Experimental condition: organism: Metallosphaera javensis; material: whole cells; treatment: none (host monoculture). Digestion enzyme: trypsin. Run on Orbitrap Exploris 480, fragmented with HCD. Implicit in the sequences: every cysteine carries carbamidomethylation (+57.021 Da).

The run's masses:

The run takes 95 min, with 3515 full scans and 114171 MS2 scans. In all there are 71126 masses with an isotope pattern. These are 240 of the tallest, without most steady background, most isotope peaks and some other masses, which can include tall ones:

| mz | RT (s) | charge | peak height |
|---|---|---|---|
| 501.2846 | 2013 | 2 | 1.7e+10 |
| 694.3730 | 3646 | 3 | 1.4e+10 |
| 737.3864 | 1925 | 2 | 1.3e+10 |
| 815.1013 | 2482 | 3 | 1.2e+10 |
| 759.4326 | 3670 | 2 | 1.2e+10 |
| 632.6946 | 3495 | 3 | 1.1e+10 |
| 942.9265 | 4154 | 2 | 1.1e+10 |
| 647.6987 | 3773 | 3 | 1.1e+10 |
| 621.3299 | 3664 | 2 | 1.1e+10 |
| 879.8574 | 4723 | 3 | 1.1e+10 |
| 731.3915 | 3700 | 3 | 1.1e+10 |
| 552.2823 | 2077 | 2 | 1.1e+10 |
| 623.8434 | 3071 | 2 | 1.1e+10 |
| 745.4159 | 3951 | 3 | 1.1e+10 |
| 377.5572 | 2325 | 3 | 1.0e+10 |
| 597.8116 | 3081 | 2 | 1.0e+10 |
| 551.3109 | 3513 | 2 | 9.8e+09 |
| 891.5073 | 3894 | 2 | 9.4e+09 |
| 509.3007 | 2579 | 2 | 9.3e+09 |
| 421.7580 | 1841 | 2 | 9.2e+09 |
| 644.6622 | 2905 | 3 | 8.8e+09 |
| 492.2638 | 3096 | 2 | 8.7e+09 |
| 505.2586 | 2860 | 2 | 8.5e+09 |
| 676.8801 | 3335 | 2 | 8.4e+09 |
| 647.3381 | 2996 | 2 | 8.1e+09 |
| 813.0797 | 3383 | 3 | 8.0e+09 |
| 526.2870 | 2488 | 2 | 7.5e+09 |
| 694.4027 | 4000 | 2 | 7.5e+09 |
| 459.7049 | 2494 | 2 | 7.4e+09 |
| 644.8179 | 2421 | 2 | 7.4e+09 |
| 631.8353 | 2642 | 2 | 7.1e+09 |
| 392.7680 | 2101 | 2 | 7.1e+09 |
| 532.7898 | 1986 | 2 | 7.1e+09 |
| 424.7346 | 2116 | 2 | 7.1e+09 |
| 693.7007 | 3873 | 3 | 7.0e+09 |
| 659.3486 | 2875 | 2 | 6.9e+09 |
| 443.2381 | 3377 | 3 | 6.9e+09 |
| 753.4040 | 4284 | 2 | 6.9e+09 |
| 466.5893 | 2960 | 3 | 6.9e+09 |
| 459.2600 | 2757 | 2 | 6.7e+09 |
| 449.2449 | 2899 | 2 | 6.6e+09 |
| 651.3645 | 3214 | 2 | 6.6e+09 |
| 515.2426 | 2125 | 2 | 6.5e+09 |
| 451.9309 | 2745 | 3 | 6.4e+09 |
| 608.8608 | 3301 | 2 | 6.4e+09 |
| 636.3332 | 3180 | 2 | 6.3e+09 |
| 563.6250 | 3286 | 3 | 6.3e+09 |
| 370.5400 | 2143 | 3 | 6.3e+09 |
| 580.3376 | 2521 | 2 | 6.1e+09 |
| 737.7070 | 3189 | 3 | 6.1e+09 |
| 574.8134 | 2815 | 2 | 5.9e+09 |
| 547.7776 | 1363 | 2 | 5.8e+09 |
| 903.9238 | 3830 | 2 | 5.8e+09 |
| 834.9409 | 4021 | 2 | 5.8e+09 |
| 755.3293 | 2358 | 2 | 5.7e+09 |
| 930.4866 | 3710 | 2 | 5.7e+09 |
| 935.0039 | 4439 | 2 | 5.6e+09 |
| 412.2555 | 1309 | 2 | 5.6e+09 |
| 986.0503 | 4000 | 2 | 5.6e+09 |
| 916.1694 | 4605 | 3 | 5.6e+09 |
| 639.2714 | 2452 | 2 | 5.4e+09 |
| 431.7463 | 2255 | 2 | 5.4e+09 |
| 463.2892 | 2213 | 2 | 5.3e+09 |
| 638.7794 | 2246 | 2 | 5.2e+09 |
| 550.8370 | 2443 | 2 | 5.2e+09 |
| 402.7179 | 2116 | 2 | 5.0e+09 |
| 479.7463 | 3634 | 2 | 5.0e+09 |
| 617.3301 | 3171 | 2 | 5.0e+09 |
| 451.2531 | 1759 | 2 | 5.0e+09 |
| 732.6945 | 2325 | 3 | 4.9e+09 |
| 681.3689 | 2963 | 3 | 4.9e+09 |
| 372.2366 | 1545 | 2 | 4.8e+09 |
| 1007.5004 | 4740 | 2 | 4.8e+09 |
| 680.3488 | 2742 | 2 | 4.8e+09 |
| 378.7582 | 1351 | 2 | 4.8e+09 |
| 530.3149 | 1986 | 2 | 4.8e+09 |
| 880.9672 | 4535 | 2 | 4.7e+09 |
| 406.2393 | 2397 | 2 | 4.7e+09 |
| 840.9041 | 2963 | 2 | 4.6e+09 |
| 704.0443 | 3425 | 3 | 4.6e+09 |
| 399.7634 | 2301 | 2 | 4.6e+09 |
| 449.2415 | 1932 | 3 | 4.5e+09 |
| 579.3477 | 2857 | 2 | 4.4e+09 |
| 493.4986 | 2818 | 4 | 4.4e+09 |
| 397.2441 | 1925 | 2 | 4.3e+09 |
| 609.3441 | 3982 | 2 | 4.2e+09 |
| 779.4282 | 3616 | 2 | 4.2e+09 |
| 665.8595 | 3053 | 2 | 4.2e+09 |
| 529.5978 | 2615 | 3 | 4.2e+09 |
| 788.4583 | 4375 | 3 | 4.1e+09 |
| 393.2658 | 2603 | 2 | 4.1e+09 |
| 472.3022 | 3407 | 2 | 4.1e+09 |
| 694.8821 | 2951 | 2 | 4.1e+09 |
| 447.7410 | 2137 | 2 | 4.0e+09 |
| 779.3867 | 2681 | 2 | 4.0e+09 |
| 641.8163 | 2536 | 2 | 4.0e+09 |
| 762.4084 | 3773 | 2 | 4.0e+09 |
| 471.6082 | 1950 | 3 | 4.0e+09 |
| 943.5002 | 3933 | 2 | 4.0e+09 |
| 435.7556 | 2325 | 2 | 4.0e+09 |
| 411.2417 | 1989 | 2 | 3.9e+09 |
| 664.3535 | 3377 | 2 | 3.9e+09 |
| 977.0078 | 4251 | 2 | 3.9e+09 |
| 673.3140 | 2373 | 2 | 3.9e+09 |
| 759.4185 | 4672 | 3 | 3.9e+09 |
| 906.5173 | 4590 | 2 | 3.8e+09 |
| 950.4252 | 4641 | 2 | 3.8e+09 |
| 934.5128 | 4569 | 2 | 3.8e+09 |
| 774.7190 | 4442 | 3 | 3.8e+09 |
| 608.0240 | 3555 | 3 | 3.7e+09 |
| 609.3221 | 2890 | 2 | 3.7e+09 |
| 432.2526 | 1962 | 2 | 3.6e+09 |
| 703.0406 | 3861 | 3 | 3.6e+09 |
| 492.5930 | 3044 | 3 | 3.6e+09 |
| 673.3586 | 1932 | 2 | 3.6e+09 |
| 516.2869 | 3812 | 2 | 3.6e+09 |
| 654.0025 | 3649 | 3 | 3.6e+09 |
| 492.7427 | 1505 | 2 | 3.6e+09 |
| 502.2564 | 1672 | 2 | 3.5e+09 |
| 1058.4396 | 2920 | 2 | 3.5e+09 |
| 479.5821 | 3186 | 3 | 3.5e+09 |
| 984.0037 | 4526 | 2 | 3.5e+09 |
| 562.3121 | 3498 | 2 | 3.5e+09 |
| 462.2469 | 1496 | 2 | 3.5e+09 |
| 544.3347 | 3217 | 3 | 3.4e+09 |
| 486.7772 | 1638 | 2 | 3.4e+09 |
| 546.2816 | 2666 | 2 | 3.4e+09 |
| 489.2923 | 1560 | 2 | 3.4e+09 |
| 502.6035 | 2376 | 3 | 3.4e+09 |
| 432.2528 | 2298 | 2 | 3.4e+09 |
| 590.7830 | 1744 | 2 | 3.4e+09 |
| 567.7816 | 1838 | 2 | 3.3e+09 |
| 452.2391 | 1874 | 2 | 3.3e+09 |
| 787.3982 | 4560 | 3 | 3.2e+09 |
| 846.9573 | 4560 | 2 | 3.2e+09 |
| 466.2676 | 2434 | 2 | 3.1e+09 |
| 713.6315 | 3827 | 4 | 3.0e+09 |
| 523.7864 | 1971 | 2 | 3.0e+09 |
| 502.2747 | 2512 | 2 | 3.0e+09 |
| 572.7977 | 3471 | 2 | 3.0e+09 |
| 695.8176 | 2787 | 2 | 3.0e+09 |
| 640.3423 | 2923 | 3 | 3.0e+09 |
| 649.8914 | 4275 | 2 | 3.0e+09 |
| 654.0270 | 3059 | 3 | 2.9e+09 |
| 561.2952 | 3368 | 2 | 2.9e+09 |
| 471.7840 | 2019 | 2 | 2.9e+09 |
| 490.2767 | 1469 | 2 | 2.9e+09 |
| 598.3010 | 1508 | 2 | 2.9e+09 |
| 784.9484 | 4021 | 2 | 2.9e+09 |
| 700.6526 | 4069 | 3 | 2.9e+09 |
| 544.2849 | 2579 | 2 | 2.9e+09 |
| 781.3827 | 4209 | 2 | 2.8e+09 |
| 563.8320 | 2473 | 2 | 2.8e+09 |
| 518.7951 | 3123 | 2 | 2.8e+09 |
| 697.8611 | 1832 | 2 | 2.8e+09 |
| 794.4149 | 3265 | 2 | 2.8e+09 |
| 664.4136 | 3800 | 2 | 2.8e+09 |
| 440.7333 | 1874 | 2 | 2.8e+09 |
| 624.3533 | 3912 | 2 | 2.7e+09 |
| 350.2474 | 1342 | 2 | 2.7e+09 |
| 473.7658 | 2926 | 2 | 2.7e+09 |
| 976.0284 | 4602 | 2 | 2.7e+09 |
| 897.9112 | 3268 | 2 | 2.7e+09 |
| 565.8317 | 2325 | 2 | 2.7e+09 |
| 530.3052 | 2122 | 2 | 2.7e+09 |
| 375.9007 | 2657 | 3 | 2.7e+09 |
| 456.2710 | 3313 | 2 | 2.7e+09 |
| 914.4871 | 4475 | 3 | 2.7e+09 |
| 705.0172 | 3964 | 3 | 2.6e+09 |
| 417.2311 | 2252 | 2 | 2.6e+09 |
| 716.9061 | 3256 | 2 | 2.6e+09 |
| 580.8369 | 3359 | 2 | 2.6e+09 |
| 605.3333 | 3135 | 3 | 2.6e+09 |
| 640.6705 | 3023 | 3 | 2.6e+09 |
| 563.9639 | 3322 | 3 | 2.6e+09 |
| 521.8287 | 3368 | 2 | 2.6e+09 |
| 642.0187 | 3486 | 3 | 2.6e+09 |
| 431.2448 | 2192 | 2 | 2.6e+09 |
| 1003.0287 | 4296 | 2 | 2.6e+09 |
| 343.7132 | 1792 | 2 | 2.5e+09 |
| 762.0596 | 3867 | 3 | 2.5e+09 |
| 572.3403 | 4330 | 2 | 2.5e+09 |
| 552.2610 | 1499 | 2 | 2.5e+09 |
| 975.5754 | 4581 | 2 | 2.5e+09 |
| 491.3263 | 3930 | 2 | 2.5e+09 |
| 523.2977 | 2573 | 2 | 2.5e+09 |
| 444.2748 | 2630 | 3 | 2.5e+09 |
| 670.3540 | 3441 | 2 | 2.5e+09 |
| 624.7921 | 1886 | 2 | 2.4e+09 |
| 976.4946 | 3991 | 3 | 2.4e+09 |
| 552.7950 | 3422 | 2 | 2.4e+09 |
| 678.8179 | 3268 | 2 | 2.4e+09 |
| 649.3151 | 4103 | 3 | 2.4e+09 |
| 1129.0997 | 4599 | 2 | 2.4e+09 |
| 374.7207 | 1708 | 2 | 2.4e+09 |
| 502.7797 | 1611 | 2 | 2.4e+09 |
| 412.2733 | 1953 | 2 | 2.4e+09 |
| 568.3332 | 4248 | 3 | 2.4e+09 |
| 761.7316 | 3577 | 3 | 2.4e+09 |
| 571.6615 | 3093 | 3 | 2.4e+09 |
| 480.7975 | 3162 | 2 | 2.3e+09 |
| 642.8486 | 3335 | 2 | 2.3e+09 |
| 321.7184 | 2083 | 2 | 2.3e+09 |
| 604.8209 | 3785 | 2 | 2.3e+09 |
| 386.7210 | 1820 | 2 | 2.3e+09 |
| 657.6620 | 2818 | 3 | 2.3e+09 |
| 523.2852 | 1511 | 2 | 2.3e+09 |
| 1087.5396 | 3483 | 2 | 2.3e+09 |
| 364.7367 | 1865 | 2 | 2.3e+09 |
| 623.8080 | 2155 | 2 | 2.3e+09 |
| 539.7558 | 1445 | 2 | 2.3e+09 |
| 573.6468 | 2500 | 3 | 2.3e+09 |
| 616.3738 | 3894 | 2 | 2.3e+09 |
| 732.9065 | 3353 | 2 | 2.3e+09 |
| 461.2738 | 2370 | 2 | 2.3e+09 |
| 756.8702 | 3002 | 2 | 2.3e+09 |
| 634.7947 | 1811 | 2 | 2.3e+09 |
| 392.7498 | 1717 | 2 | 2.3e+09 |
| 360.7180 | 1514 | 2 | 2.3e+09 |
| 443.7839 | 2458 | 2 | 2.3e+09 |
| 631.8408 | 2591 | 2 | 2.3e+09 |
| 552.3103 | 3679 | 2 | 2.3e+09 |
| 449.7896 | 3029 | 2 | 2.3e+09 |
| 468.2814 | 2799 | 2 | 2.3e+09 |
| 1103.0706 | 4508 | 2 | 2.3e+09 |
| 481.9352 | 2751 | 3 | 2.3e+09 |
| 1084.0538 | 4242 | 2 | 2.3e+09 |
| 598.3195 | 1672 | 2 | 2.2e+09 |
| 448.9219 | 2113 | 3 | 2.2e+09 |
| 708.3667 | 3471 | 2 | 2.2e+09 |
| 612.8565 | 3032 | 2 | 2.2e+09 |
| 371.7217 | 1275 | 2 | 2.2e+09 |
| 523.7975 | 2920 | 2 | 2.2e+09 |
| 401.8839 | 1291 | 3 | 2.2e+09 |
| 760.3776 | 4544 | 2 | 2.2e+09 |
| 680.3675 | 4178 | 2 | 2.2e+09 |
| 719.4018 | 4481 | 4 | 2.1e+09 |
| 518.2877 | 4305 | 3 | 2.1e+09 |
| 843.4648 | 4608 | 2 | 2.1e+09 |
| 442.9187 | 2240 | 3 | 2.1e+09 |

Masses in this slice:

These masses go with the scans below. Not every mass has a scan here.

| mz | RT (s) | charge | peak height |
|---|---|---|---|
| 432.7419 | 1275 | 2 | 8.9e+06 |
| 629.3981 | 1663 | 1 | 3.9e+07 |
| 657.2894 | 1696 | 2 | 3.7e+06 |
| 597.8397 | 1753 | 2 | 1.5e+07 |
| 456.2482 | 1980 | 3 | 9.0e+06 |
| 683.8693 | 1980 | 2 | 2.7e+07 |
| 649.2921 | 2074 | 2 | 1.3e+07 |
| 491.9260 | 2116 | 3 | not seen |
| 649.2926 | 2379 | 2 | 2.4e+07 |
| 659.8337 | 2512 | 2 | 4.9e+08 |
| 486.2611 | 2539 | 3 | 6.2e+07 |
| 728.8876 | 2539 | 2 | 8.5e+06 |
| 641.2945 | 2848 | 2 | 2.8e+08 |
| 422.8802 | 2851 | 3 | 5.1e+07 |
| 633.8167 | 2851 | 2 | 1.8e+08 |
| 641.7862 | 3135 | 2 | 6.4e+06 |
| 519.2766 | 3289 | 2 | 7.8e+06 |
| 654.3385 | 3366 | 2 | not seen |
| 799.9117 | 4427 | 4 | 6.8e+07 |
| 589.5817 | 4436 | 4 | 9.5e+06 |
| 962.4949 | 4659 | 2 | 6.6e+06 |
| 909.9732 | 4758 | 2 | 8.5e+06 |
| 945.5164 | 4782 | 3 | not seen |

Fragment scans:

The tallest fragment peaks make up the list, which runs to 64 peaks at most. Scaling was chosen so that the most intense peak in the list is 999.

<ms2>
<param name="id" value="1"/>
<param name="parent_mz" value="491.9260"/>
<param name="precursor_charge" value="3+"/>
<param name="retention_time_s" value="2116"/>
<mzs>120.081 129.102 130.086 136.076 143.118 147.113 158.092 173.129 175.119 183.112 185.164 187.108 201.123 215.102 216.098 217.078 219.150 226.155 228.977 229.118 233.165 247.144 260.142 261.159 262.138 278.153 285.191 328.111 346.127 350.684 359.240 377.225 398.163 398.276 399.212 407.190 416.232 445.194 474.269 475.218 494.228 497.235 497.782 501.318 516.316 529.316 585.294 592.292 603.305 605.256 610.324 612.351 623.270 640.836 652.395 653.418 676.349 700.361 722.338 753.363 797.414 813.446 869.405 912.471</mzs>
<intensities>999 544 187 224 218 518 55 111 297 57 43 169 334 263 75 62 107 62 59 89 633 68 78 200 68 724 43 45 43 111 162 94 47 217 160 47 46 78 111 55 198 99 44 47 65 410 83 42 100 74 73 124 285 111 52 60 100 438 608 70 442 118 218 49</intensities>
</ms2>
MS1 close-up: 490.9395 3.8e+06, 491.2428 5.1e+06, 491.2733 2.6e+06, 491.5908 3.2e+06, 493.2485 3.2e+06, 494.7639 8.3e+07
Candidate peptides:
- KGVIMM(+15.99)PPEDALR isolated at M+1, fairly high
Peak annotations: 158.092 y1-NH3 | 175.119 y1 | 285.191 b3 | 350.684 y6(2+) | 359.240 y3 | 398.276 b4 | 399.212 y7(2+) | 474.269 y4 | 501.318 a5 | 529.316 b5 | 585.294 y5-H2O | 603.305 y5 | 612.351 b6-CH4SO | 676.349 b6 | 700.361 y6 | 797.414 y7

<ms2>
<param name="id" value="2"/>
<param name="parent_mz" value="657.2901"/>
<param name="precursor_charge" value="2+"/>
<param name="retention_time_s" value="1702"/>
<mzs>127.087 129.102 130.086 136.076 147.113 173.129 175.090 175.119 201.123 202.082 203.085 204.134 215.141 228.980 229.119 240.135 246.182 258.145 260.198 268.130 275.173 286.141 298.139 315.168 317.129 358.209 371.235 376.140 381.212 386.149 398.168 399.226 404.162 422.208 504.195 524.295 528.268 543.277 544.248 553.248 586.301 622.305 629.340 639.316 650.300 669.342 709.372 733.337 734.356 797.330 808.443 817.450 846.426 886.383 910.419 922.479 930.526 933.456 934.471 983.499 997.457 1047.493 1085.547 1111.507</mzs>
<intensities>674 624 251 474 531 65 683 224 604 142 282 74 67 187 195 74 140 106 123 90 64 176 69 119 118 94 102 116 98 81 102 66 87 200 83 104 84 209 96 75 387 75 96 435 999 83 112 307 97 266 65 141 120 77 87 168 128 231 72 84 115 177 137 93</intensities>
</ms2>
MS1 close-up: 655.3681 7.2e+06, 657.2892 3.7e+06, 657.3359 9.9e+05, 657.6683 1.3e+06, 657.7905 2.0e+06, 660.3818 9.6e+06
Candidate peptides:
- AMNSLM(+15.99)PMM(+15.99)QK, fairly high
- AMNSLM(+15.99)PM(+15.99)MQK, very low
Same sequence; the site is what is uncertain.
Peak annotations for the leading candidate: 129.102 y1-H2O | 130.086 y1-NH3 | 147.113 y1 | 175.090 a2 | 203.085 b2 | 258.145 y2-NH3 | 275.173 y2 | 315.168 internal NSL | 317.129 b3 | 358.209 y3-CH4SO | 376.140 internal M(+15.99)PM | 386.149 b4-H2O | 404.162 b4 | 422.208 y3 | 504.195 internal PMM(+15.99)Q | 553.248 y4 | 586.301 y5-CH4SO | 650.300 y5 | 733.337 y6-CH4SO | 797.330 y6 | 846.426 y7-CH4SO | 910.419 y7 | 933.456 y8-CH4SO | 997.457 y8 | 1047.493 y9-CH4SO | 1111.507 y9

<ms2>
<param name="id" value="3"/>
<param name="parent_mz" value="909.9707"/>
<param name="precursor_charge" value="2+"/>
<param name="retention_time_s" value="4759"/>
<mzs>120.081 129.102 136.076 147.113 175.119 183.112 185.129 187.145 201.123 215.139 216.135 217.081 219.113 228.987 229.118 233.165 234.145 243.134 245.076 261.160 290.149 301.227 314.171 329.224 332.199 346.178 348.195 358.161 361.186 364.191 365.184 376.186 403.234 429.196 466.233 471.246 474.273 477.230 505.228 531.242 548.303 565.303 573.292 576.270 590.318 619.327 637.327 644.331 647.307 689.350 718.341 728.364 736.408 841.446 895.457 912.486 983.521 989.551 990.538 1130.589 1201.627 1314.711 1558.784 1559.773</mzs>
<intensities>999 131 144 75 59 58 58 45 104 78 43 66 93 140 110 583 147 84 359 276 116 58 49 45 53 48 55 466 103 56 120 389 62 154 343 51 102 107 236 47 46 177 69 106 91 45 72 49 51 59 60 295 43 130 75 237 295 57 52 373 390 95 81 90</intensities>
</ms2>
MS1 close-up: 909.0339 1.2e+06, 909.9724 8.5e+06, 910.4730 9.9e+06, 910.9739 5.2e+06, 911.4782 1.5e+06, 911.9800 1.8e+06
Candidate peptides:
- FLDELAFAAIYVTMSK, high
Peak annotations: 120.081 imm(F) | 129.102 y1-H2O | 136.076 imm(Y) | 147.113 y1 | 183.112 internal VT-H2O | 185.129 internal LA | 201.123 internal VT | 215.139 internal EL-CO | 216.135 y2-H2O | 217.081 internal DE-CO | 219.113 internal AF | 229.118 internal LD | 233.165 a2 | 234.145 y2 | 243.134 internal EL | 245.076 internal DE | 261.160 b2 | 290.149 internal AFA | 314.171 internal ELA | 332.199 internal LAF | 348.195 a3 | 358.161 internal LDE | 361.186 internal AFAA | 365.184 y3 | 376.186 b3 | 403.234 internal LAFA | 429.196 internal DELA | 466.233 y4 | 471.246 internal LDEL | 477.230 a4 | 505.228 b4 | 565.303 y5 | 689.350 b6 | 728.364 y6 | 841.446 y7 | 895.457 y8-NH3 | 912.486 y8 | 983.521 y9 | 1130.589 y10 | 1201.627 y11 | 1314.711 y12 | 1558.784 y14

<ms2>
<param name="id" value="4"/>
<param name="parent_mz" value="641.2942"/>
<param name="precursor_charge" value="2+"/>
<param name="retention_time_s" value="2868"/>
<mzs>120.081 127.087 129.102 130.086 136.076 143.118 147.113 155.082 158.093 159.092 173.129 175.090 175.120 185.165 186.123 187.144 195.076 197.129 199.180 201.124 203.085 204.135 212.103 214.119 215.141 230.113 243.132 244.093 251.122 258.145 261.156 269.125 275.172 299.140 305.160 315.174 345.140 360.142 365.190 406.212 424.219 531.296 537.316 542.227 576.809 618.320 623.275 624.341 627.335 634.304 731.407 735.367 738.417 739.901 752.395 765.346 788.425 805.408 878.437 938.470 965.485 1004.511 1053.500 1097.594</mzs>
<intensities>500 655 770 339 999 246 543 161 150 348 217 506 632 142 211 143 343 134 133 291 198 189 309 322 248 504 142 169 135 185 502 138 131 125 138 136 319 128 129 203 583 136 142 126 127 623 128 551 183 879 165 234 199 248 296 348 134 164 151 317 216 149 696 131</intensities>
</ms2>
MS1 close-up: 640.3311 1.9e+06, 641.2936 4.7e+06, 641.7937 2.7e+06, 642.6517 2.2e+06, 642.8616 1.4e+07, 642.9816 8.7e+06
Relative to scan 2, the neutral mass is about 31.99 Da lighter. Shared peaks include scan 2's b2, y1 and y2. Moved by the same mass: scan 2's y6 to 765.346, y7 to 878.437.
Candidate peptides:
- AMNSLMPMMQK, high
Peak annotations: 129.102 y1-H2O | 130.086 y1-NH3 | 147.113 y1 | 175.090 a2 | 203.085 b2 | 258.145 y2-NH3 | 275.172 y2 | 406.212 y3 | 634.304 y5 | 765.346 y6 | 878.437 y7

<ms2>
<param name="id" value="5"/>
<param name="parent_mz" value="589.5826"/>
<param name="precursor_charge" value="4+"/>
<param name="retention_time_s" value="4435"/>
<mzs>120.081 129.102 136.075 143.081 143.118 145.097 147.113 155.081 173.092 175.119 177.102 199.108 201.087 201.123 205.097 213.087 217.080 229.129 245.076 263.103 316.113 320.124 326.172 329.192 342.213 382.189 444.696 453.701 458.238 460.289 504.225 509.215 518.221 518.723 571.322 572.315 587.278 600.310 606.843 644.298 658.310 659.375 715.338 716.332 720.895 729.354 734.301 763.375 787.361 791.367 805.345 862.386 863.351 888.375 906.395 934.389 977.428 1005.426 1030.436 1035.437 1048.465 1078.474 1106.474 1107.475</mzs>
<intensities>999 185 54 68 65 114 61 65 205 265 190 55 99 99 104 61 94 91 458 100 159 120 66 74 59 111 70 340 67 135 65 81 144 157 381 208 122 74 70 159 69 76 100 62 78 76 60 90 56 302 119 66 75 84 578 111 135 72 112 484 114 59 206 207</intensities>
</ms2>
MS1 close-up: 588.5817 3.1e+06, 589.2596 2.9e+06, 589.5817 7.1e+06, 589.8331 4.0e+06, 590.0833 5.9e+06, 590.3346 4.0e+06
Candidate peptides:
- AKELFGIGVDIVGFHIGLDVQK, low
Peak annotations: 120.081 imm(F) | 129.102 y1-H2O | 147.113 y1 | 571.322 b5-H2O | 606.843 y11(2+) | 659.375 y6 | 720.895 y13(2+)

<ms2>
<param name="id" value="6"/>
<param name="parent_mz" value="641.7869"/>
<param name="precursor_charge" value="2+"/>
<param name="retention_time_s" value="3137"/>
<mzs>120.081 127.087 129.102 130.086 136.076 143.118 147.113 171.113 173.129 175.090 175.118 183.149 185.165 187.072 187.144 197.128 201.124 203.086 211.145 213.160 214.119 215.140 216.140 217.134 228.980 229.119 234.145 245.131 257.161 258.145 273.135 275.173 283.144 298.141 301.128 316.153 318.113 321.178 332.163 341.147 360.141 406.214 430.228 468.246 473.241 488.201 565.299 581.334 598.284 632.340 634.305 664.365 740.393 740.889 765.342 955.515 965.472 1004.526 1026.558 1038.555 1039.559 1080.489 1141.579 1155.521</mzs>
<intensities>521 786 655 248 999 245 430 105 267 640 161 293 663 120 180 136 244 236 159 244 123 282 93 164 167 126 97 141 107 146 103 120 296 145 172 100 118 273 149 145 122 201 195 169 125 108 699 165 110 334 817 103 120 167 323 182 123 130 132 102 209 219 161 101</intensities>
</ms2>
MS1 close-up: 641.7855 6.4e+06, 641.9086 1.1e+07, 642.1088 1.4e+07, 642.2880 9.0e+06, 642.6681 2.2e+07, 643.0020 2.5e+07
Compared with scan 4, the neutral mass is about 0.99 Da heavier. Recurring here: scan 4's b2, y1, y2, y3, y5 and y6.
Candidate peptides:
- AMN(+0.98)SLMPMMQK, high
Peak annotations: 129.102 y1-H2O | 130.086 y1-NH3 | 147.113 y1 | 175.090 a2 | 203.086 b2 | 257.161 y2-H2O | 258.145 y2-NH3 | 275.173 y2 | 298.141 internal N(+0.98)SL-H2O | 316.153 internal N(+0.98)SL | 318.113 b3 | 332.163 internal SLM | 360.141 internal MPM | 406.214 y3 | 488.201 internal PMMQ | 634.305 y5 | 765.342 y6 | 965.472 y8 | 1080.489 y9

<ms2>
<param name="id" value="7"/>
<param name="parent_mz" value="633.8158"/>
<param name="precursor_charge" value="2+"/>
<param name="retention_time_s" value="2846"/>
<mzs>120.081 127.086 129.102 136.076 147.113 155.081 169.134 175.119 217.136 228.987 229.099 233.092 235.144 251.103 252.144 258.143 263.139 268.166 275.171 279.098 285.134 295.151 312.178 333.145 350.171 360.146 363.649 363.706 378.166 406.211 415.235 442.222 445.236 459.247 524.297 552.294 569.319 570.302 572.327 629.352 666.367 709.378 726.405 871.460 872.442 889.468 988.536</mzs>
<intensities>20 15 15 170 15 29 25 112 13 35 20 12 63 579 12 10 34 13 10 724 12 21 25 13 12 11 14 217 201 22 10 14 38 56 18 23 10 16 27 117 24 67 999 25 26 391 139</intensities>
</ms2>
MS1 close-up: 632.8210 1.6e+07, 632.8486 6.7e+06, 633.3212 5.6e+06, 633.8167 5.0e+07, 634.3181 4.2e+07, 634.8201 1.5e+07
Candidate peptides:
- DYVYPGLFHR, high
Peak annotations: 120.081 imm(F) | 127.086 internal PG-CO | 136.076 imm(Y) | 155.081 internal PG | 175.119 y1 | 235.144 internal YV-CO | 251.103 a2 | 263.139 internal YV | 268.166 internal PGL | 279.098 b2 | 285.134 internal FH | 295.151 y2-NH3 | 312.178 y2 | 350.171 a3 | 363.706 y6(2+) | 378.166 b3 | 415.235 internal PGLF | 442.222 y3-NH3 | 445.236 y7(2+) | 459.247 y3 | 552.294 internal PGLFH | 572.327 y4 | 629.352 y5 | 709.378 y6-NH3 | 726.405 y6 | 872.442 y7-NH3 | 889.468 y7 | 988.536 y8

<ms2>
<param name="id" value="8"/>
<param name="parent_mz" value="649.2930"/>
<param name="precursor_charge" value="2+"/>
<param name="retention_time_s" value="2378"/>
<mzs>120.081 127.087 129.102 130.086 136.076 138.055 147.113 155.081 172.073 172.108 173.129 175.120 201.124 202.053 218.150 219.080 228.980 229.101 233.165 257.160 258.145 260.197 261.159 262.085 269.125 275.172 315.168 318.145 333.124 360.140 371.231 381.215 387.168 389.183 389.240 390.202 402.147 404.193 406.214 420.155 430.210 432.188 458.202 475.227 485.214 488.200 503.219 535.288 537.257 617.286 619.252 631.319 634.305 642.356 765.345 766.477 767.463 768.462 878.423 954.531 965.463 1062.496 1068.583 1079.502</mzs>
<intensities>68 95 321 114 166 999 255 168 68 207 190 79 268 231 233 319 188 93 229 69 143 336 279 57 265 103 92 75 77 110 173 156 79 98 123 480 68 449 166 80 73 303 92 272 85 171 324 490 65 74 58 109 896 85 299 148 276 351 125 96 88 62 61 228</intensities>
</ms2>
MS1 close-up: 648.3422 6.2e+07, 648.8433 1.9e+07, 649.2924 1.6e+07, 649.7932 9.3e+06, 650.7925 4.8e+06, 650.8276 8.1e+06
Against scan 2, the neutral mass is about 15.99 Da lighter. Shared peaks include that scan's y1 and y2. Shifted by that mass: scan 2's y3 to 406.214, y4 to 537.257, y5 to 634.305.
Candidate peptides:
- AM(+15.99)NSLMPMMQK, high
Peak annotations: 129.102 y1-H2O | 130.086 y1-NH3 | 147.113 y1 | 155.081 b2-CH4SO | 219.080 b2 | 257.160 y2-H2O | 258.145 y2-NH3 | 269.125 b3-CH4SO | 275.172 y2 | 315.168 internal NSL | 333.124 b3 | 360.140 internal MPM | 389.183 y3-NH3 | 402.147 b4-H2O | 406.214 y3 | 420.155 b4 | 488.200 internal PMMQ | 537.257 y4 | 634.305 y5 | 765.345 y6 | 878.423 y7 | 965.463 y8 | 1079.502 y9

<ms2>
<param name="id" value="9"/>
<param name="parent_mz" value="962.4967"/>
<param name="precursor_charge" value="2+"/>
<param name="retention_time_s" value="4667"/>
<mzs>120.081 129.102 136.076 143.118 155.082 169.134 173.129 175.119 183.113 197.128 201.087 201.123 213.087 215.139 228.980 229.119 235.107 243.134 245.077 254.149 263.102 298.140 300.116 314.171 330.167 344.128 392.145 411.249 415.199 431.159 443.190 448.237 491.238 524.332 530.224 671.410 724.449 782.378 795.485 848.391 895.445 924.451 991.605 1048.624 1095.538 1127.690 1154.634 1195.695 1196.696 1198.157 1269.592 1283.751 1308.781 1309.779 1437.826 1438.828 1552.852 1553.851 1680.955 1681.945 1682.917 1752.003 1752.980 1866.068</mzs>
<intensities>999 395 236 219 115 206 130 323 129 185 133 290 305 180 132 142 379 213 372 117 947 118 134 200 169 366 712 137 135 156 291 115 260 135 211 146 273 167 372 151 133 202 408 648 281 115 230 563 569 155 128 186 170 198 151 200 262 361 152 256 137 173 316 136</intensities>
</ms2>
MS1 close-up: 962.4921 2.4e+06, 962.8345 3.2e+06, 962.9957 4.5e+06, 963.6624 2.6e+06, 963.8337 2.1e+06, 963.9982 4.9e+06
Candidate peptides:
- SLELLVVMDPFMTETAK, very low
Peak annotations: 120.081 imm(F) | 129.102 y1-H2O | 173.129 a2 | 183.113 b2-H2O | 201.123 b2 | 330.167 b3 | 448.237 y4 | 924.451 y8 | 1269.592 y11

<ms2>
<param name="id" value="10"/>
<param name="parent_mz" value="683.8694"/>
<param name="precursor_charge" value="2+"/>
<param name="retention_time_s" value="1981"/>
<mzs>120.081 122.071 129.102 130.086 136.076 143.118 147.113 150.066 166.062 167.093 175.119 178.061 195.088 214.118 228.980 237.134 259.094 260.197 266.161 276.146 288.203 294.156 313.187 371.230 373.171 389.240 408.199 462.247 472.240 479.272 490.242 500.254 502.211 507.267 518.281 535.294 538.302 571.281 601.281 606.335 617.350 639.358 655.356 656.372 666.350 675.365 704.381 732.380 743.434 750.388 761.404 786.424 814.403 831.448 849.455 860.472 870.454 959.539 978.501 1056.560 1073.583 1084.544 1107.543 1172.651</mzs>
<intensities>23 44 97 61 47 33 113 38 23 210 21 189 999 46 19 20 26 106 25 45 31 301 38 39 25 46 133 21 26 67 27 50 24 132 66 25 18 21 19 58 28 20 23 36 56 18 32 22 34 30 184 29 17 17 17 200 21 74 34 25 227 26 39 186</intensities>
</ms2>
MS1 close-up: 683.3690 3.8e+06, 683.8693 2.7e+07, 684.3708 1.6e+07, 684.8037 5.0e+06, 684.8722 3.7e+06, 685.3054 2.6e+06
Candidate peptides:
- GHVNVVGSVEELK, high
Peak annotations: 129.102 y1-H2O | 130.086 y1-NH3 | 147.113 y1 | 167.093 a2 | 195.088 b2 | 214.118 internal VN | 237.134 internal HV | 259.094 internal EE | 260.197 y2 | 266.161 a3 | 276.146 b3-H2O | 294.156 b3 | 313.187 internal VNV | 371.230 y3-H2O | 373.171 internal GSVE | 389.240 y3 | 408.199 b4 | 479.272 a5 | 490.242 b5-NH3 | 507.267 b5 | 518.281 y4 | 606.335 b6 | 617.350 y5 | 655.356 y12(2+) | 704.381 y6 | 732.380 b8-H2O | 750.388 b8 | 761.404 y7 | 831.448 b9-H2O | 849.455 b9 | 860.472 y8 | 959.539 y9 | 978.501 b10 | 1056.560 y10-NH3 | 1073.583 y10 | 1107.543 b11 | 1172.651 y11

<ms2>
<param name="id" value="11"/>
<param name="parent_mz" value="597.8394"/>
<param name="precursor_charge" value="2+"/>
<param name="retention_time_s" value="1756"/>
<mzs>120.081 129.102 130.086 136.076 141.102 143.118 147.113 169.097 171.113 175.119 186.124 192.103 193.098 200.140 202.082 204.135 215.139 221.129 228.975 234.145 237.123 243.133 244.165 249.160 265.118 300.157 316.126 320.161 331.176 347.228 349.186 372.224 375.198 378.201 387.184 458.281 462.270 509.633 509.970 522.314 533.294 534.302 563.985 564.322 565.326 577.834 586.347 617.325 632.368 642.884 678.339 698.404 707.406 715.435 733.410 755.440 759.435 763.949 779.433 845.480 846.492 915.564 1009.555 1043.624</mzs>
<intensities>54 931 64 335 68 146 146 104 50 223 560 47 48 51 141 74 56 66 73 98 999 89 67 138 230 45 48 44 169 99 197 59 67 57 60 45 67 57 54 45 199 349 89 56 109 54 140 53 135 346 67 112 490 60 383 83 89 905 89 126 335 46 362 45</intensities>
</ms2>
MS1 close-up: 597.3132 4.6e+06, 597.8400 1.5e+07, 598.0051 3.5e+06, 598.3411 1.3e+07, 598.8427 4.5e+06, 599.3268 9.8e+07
Candidate peptides:
- GKYITVGELSK, high
Peak annotations: 129.102 y1-H2O | 130.086 y1-NH3 | 136.076 imm(Y) | 147.113 y1 | 169.097 b2-NH3 | 186.124 b2 | 234.145 y2 | 300.157 internal GEL | 331.176 b3-H2O | 347.228 y3 | 349.186 b3 | 378.201 internal YIT | 462.270 b4 | 533.294 y5 | 632.368 y6 | 733.410 y7 | 846.492 y8 | 1009.555 y9

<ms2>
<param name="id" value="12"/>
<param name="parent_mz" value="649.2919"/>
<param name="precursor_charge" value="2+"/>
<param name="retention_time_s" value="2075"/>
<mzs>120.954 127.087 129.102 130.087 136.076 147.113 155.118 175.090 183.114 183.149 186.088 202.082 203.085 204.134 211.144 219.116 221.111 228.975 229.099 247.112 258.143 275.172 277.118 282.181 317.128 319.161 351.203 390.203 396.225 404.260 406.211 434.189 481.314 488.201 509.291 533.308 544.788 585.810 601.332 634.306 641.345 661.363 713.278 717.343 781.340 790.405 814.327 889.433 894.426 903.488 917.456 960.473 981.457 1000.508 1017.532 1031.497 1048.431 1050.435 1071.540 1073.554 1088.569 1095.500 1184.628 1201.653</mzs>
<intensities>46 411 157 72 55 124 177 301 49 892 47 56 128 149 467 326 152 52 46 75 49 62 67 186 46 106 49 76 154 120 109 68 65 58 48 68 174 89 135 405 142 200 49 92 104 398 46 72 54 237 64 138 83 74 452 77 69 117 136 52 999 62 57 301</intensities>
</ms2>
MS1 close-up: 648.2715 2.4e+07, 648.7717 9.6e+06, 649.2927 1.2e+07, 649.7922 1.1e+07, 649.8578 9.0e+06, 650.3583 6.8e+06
Same precursor as scan 8, but 5 min earlier. A modification may sit on another residue here, which would move the fragments between the two sites. Shared peaks include scan 8's y1, y2, y3 and y5.
Candidate peptides:
- AMNSLM(+15.99)PMMQK, high
Peak annotations: 129.102 y1-H2O | 130.087 y1-NH3 | 147.113 y1 | 175.090 a2 | 203.085 b2 | 258.143 y2-NH3 | 275.172 y2 | 317.128 b3 | 406.211 y3 | 634.306 y5 | 717.343 y6-CH4SO | 781.340 y6 | 894.426 y7 | 917.456 y8-CH4SO | 981.457 y8 | 1031.497 y9-CH4SO | 1095.500 y9

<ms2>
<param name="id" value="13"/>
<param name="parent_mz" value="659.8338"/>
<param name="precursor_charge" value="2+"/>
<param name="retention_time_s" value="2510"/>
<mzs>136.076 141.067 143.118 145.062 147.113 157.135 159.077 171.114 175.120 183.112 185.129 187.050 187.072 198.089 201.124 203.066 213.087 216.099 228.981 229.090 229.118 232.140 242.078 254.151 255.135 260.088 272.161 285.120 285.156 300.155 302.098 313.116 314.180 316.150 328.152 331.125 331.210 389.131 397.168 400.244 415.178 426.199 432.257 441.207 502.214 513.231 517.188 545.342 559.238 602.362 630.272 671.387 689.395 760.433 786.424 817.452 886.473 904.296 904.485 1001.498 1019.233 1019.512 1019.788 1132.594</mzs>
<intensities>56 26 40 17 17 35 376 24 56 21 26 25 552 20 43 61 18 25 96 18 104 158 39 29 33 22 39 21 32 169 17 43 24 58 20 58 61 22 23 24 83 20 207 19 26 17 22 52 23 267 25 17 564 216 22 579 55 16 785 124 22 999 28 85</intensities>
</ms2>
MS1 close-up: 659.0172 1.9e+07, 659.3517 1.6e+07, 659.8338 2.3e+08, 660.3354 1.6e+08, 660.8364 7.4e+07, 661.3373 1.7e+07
Candidate peptides:
- DALDSGASGITVGR, high
Peak annotations: 143.118 internal GI-CO | 145.062 internal SG | 157.135 internal AL-CO | 159.077 a2 | 171.114 internal GI | 175.120 y1 | 183.112 internal TV-H2O | 185.129 internal AL | 187.072 b2 | 198.089 internal SGA-H2O | 201.124 internal TV | 203.066 internal DS | 216.099 internal SGA | 229.118 internal LD | 232.140 y2 | 242.078 internal DSG-H2O | 260.088 internal DSG | 272.161 a3 | 300.155 b3 | 314.180 y3-NH3 | 316.150 internal LDS | 331.125 internal DSGA | 331.210 y3 | 397.168 b4-H2O | 415.178 b4 | 432.257 y4 | 502.214 b5 | 545.342 y5 | 559.238 b6 | 602.362 y6 | 630.272 b7 | 671.387 y7-H2O | 689.395 y7 | 760.433 y8 | 817.452 y9 | 886.473 y10-H2O | 904.485 y10 | 1001.498 y11-H2O | 1019.512 y11 | 1132.594 y12

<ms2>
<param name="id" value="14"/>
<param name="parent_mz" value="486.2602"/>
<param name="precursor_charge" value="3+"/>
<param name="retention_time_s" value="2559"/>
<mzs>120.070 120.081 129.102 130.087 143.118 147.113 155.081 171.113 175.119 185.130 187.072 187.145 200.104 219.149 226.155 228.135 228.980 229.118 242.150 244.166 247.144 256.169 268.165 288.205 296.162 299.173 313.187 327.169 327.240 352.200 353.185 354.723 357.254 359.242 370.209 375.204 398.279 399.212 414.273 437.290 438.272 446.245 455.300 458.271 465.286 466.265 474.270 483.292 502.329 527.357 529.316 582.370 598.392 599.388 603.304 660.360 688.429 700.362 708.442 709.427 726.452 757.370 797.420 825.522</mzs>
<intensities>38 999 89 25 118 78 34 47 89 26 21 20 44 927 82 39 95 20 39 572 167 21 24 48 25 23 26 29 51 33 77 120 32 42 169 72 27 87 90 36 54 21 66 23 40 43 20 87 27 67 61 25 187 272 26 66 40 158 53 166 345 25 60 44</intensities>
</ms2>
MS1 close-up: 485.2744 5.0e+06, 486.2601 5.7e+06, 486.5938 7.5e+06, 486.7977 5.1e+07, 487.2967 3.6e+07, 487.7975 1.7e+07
Candidate peptides:
- KGVIMMPPEDALR, fairly high
Peak annotations: 175.119 y1 | 268.165 b3-NH3 | 288.205 y2 | 359.242 y3 | 370.209 b7-H2O(2+) | 398.279 b4 | 399.212 y7(2+) | 474.270 y4 | 529.316 b5 | 603.304 y5 | 660.360 b6 | 700.362 y6 | 797.420 y7

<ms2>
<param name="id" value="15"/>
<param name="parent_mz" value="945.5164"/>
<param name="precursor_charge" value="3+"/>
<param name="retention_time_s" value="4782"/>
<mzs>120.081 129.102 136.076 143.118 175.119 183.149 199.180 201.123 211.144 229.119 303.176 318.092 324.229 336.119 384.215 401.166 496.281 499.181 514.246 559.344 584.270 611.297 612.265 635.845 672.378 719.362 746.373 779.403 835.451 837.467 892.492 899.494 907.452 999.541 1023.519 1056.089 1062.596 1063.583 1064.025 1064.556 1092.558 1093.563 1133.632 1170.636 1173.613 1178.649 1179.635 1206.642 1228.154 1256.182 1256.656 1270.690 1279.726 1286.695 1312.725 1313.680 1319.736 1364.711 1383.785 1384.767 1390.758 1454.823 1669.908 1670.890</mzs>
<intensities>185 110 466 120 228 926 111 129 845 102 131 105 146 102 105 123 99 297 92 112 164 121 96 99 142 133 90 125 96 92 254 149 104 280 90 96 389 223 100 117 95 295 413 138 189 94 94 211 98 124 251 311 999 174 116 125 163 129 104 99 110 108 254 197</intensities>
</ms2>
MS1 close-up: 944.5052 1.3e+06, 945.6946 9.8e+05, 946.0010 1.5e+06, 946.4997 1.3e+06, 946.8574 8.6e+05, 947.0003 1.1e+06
Candidate peptides:
- PLLGDDLISQIGGTALHAGIINFLTER, high
Peak annotations: 120.081 imm(F) | 175.119 y1 | 183.149 a2 | 201.123 internal IS | 211.144 b2 | 229.119 internal DL | 324.229 b3 | 401.166 internal LGDD | 496.281 b5 | 611.297 b6 | 635.845 y11(2+) | 779.403 y6 | 835.451 y16(2+) | 837.467 b8 | 892.492 y7 | 999.541 y19(2+) | 1056.089 y20(2+) | 1062.596 y9 | 1133.632 y10 | 1256.182 y24(2+) | 1270.690 y11 | 1312.725 y25(2+) | 1383.785 y12 | 1454.823 y13 | 1669.908 y16

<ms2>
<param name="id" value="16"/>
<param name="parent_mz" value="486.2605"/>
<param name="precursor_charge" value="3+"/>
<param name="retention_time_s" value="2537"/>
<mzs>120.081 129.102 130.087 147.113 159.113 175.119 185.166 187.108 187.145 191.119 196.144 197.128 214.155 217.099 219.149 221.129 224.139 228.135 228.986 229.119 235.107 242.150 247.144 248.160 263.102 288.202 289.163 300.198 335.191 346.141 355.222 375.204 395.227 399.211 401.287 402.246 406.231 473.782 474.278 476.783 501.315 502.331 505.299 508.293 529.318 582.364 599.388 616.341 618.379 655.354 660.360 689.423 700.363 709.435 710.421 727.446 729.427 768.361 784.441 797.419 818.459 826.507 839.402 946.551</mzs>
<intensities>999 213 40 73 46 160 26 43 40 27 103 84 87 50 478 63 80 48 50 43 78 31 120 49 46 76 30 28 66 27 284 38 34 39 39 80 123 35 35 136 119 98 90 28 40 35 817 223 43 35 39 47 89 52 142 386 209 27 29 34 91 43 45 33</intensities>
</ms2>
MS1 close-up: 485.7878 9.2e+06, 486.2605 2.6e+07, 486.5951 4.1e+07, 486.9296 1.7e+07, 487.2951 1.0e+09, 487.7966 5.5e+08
The same precursor as scan 14 and at about the same time. The peaks in common include scan 14's b5, b6, y1, y2, y6, y7 and y7(2+).
Candidate peptides:
- KGVIMMPPEDALR, fairly high
Peak annotations: 175.119 y1 | 288.202 y2 | 399.211 y7(2+) | 529.318 b5 | 660.360 b6 | 700.363 y6 | 797.419 y7

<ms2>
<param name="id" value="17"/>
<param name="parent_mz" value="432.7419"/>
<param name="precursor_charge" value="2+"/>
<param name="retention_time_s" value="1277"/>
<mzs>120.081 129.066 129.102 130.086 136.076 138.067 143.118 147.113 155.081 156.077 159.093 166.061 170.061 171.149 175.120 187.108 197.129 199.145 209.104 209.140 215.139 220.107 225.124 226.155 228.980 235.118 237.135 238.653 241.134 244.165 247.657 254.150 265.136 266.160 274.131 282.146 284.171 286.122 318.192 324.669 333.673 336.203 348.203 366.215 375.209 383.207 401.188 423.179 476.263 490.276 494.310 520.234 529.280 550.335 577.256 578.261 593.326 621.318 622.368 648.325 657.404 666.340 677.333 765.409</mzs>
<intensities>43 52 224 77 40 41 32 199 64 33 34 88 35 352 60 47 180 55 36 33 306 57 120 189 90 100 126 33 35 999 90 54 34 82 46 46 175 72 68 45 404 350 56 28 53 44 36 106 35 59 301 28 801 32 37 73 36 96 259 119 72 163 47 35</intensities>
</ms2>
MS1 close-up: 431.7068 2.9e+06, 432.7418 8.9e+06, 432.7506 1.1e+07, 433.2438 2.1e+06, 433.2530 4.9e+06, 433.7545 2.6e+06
Candidate peptides:
- VVHPGMPK, high
Peak annotations: 129.102 y1-H2O | 130.086 y1-NH3 | 147.113 y1 | 155.081 internal PG | 171.149 a2 | 199.145 b2 | 209.140 internal VH-CO | 226.155 y2-H2O | 235.118 internal HP | 237.135 internal VH | 244.165 y2 | 286.122 internal PGM | 318.192 b3-H2O | 333.673 y6(2+) | 336.203 b3 | 375.209 y3 | 383.207 y7(2+) | 423.179 internal HPGM | 490.276 b5 | 529.280 y5 | 593.326 a6 | 621.318 b6 | 666.340 y6 | 765.409 y7

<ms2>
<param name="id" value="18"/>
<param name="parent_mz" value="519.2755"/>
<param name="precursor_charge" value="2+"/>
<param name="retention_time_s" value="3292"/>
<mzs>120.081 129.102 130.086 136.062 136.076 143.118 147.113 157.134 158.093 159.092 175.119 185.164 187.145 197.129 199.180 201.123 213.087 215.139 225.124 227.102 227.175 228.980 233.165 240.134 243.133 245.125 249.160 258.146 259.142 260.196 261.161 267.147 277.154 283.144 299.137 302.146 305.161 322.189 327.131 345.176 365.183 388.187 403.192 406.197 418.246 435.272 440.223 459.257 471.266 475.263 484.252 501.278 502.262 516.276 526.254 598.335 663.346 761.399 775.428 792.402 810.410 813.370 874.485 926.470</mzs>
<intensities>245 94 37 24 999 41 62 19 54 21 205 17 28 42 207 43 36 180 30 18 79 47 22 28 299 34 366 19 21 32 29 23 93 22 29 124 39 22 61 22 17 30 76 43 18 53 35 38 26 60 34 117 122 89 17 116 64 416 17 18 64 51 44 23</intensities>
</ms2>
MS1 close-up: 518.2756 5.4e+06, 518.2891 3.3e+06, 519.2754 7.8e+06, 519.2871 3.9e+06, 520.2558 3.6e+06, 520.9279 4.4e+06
Candidate peptides:
- YIYYIFR, high
Peak annotations: 120.081 imm(F) | 136.076 imm(Y) | 158.093 y1-NH3 | 175.119 y1 | 233.165 internal IF-CO | 249.160 a2 | 259.142 b2-H2O | 261.161 internal IF | 277.154 b2 | 305.161 y2-NH3 | 322.189 y2 | 418.246 y3-NH3 | 435.272 y3 | 440.223 b3 | 598.335 y4 | 761.399 y5 | 874.485 y6

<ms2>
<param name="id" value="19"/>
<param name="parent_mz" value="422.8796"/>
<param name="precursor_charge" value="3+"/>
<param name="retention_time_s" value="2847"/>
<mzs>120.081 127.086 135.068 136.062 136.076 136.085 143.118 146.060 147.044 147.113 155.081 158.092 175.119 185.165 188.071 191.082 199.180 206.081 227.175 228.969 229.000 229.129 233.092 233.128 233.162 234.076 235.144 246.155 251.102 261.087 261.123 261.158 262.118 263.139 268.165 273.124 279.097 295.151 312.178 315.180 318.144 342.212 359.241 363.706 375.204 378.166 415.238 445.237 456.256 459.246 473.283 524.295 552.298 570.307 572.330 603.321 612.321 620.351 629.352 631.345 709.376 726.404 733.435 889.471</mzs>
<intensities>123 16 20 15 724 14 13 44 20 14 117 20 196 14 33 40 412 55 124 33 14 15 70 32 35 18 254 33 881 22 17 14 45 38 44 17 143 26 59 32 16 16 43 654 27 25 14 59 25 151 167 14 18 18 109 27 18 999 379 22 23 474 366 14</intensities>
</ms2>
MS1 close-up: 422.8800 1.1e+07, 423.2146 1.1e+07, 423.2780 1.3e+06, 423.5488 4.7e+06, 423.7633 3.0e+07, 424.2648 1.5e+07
Same neutral mass as scan 7, at another charge and at about the same time. Shared peaks include scan 7's y2, y3, y4, y5, y6, y6(2+), y7 and y7(2+).
Candidate peptides:
- DYVYPGLFHR, high
Peak annotations: 120.081 imm(F) | 127.086 internal PG-CO | 136.076 imm(Y) | 155.081 internal PG | 158.092 y1-NH3 | 175.119 y1 | 233.128 internal YP-CO | 235.144 internal YV-CO | 251.102 a2 | 261.087 b2-H2O | 261.123 internal YP | 261.158 internal LF | 263.139 internal YV | 268.165 internal PGL | 279.097 b2 | 295.151 y2-NH3 | 312.178 y2 | 315.180 y5(2+) | 318.144 internal YPG | 363.706 y6(2+) | 378.166 b3 | 445.237 y7(2+) | 459.246 y3 | 572.330 y4 | 612.321 y5-NH3 | 629.352 y5 | 709.376 y6-NH3 | 726.404 y6 | 889.471 y7

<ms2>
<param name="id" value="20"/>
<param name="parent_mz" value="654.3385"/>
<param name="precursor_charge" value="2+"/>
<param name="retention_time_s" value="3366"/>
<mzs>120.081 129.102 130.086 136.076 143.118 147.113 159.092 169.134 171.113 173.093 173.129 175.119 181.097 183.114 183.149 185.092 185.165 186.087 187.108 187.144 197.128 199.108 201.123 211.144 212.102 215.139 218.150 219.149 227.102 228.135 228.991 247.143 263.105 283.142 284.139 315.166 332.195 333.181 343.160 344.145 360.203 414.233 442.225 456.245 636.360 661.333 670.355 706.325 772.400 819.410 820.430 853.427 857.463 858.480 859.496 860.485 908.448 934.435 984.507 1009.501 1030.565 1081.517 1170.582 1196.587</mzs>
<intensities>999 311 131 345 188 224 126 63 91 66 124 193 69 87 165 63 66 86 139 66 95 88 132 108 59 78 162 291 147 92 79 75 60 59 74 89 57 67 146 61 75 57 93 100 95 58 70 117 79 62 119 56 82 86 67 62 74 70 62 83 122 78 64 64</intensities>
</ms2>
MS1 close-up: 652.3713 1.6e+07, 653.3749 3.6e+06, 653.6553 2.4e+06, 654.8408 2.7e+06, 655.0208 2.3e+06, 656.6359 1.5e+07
Candidate peptides: none found

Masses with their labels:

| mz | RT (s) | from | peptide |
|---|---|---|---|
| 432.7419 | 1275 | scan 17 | VVHPGMPK |
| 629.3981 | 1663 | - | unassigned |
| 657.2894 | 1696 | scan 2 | AMNSLM(+15.99)PMM(+15.99)QK (site uncertain) |
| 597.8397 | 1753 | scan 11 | GKYITVGELSK |
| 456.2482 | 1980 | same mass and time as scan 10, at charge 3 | GHVNVVGSVEELK |
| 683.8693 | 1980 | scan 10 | GHVNVVGSVEELK |
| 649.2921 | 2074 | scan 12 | AMNSLM(+15.99)PMMQK |
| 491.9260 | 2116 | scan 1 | KGVIMM(+15.99)PPEDALR isolated at M+1 |
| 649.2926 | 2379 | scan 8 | AM(+15.99)NSLMPMMQK |
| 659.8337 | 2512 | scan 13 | DALDSGASGITVGR |
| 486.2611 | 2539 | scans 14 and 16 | KGVIMMPPEDALR |
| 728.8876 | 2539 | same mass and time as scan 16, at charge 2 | KGVIMMPPEDALR |
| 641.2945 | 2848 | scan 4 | AMNSLMPMMQK |
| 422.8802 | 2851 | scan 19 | DYVYPGLFHR |
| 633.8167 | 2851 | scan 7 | DYVYPGLFHR |
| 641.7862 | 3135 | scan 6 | AMN(+0.98)SLMPMMQK |
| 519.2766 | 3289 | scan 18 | YIYYIFR |
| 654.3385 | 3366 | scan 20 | unassigned |
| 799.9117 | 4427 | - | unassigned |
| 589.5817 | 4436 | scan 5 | AKELFGIGVDIVGFHIGLDVQK (uncertain) |
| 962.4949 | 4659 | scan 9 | SLELLVVMDPFMTETAK (only a guess) |
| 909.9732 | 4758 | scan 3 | FLDELAFAAIYVTMSK |
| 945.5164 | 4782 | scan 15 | PLLGDDLISQIGGTALHAGIINFLTER |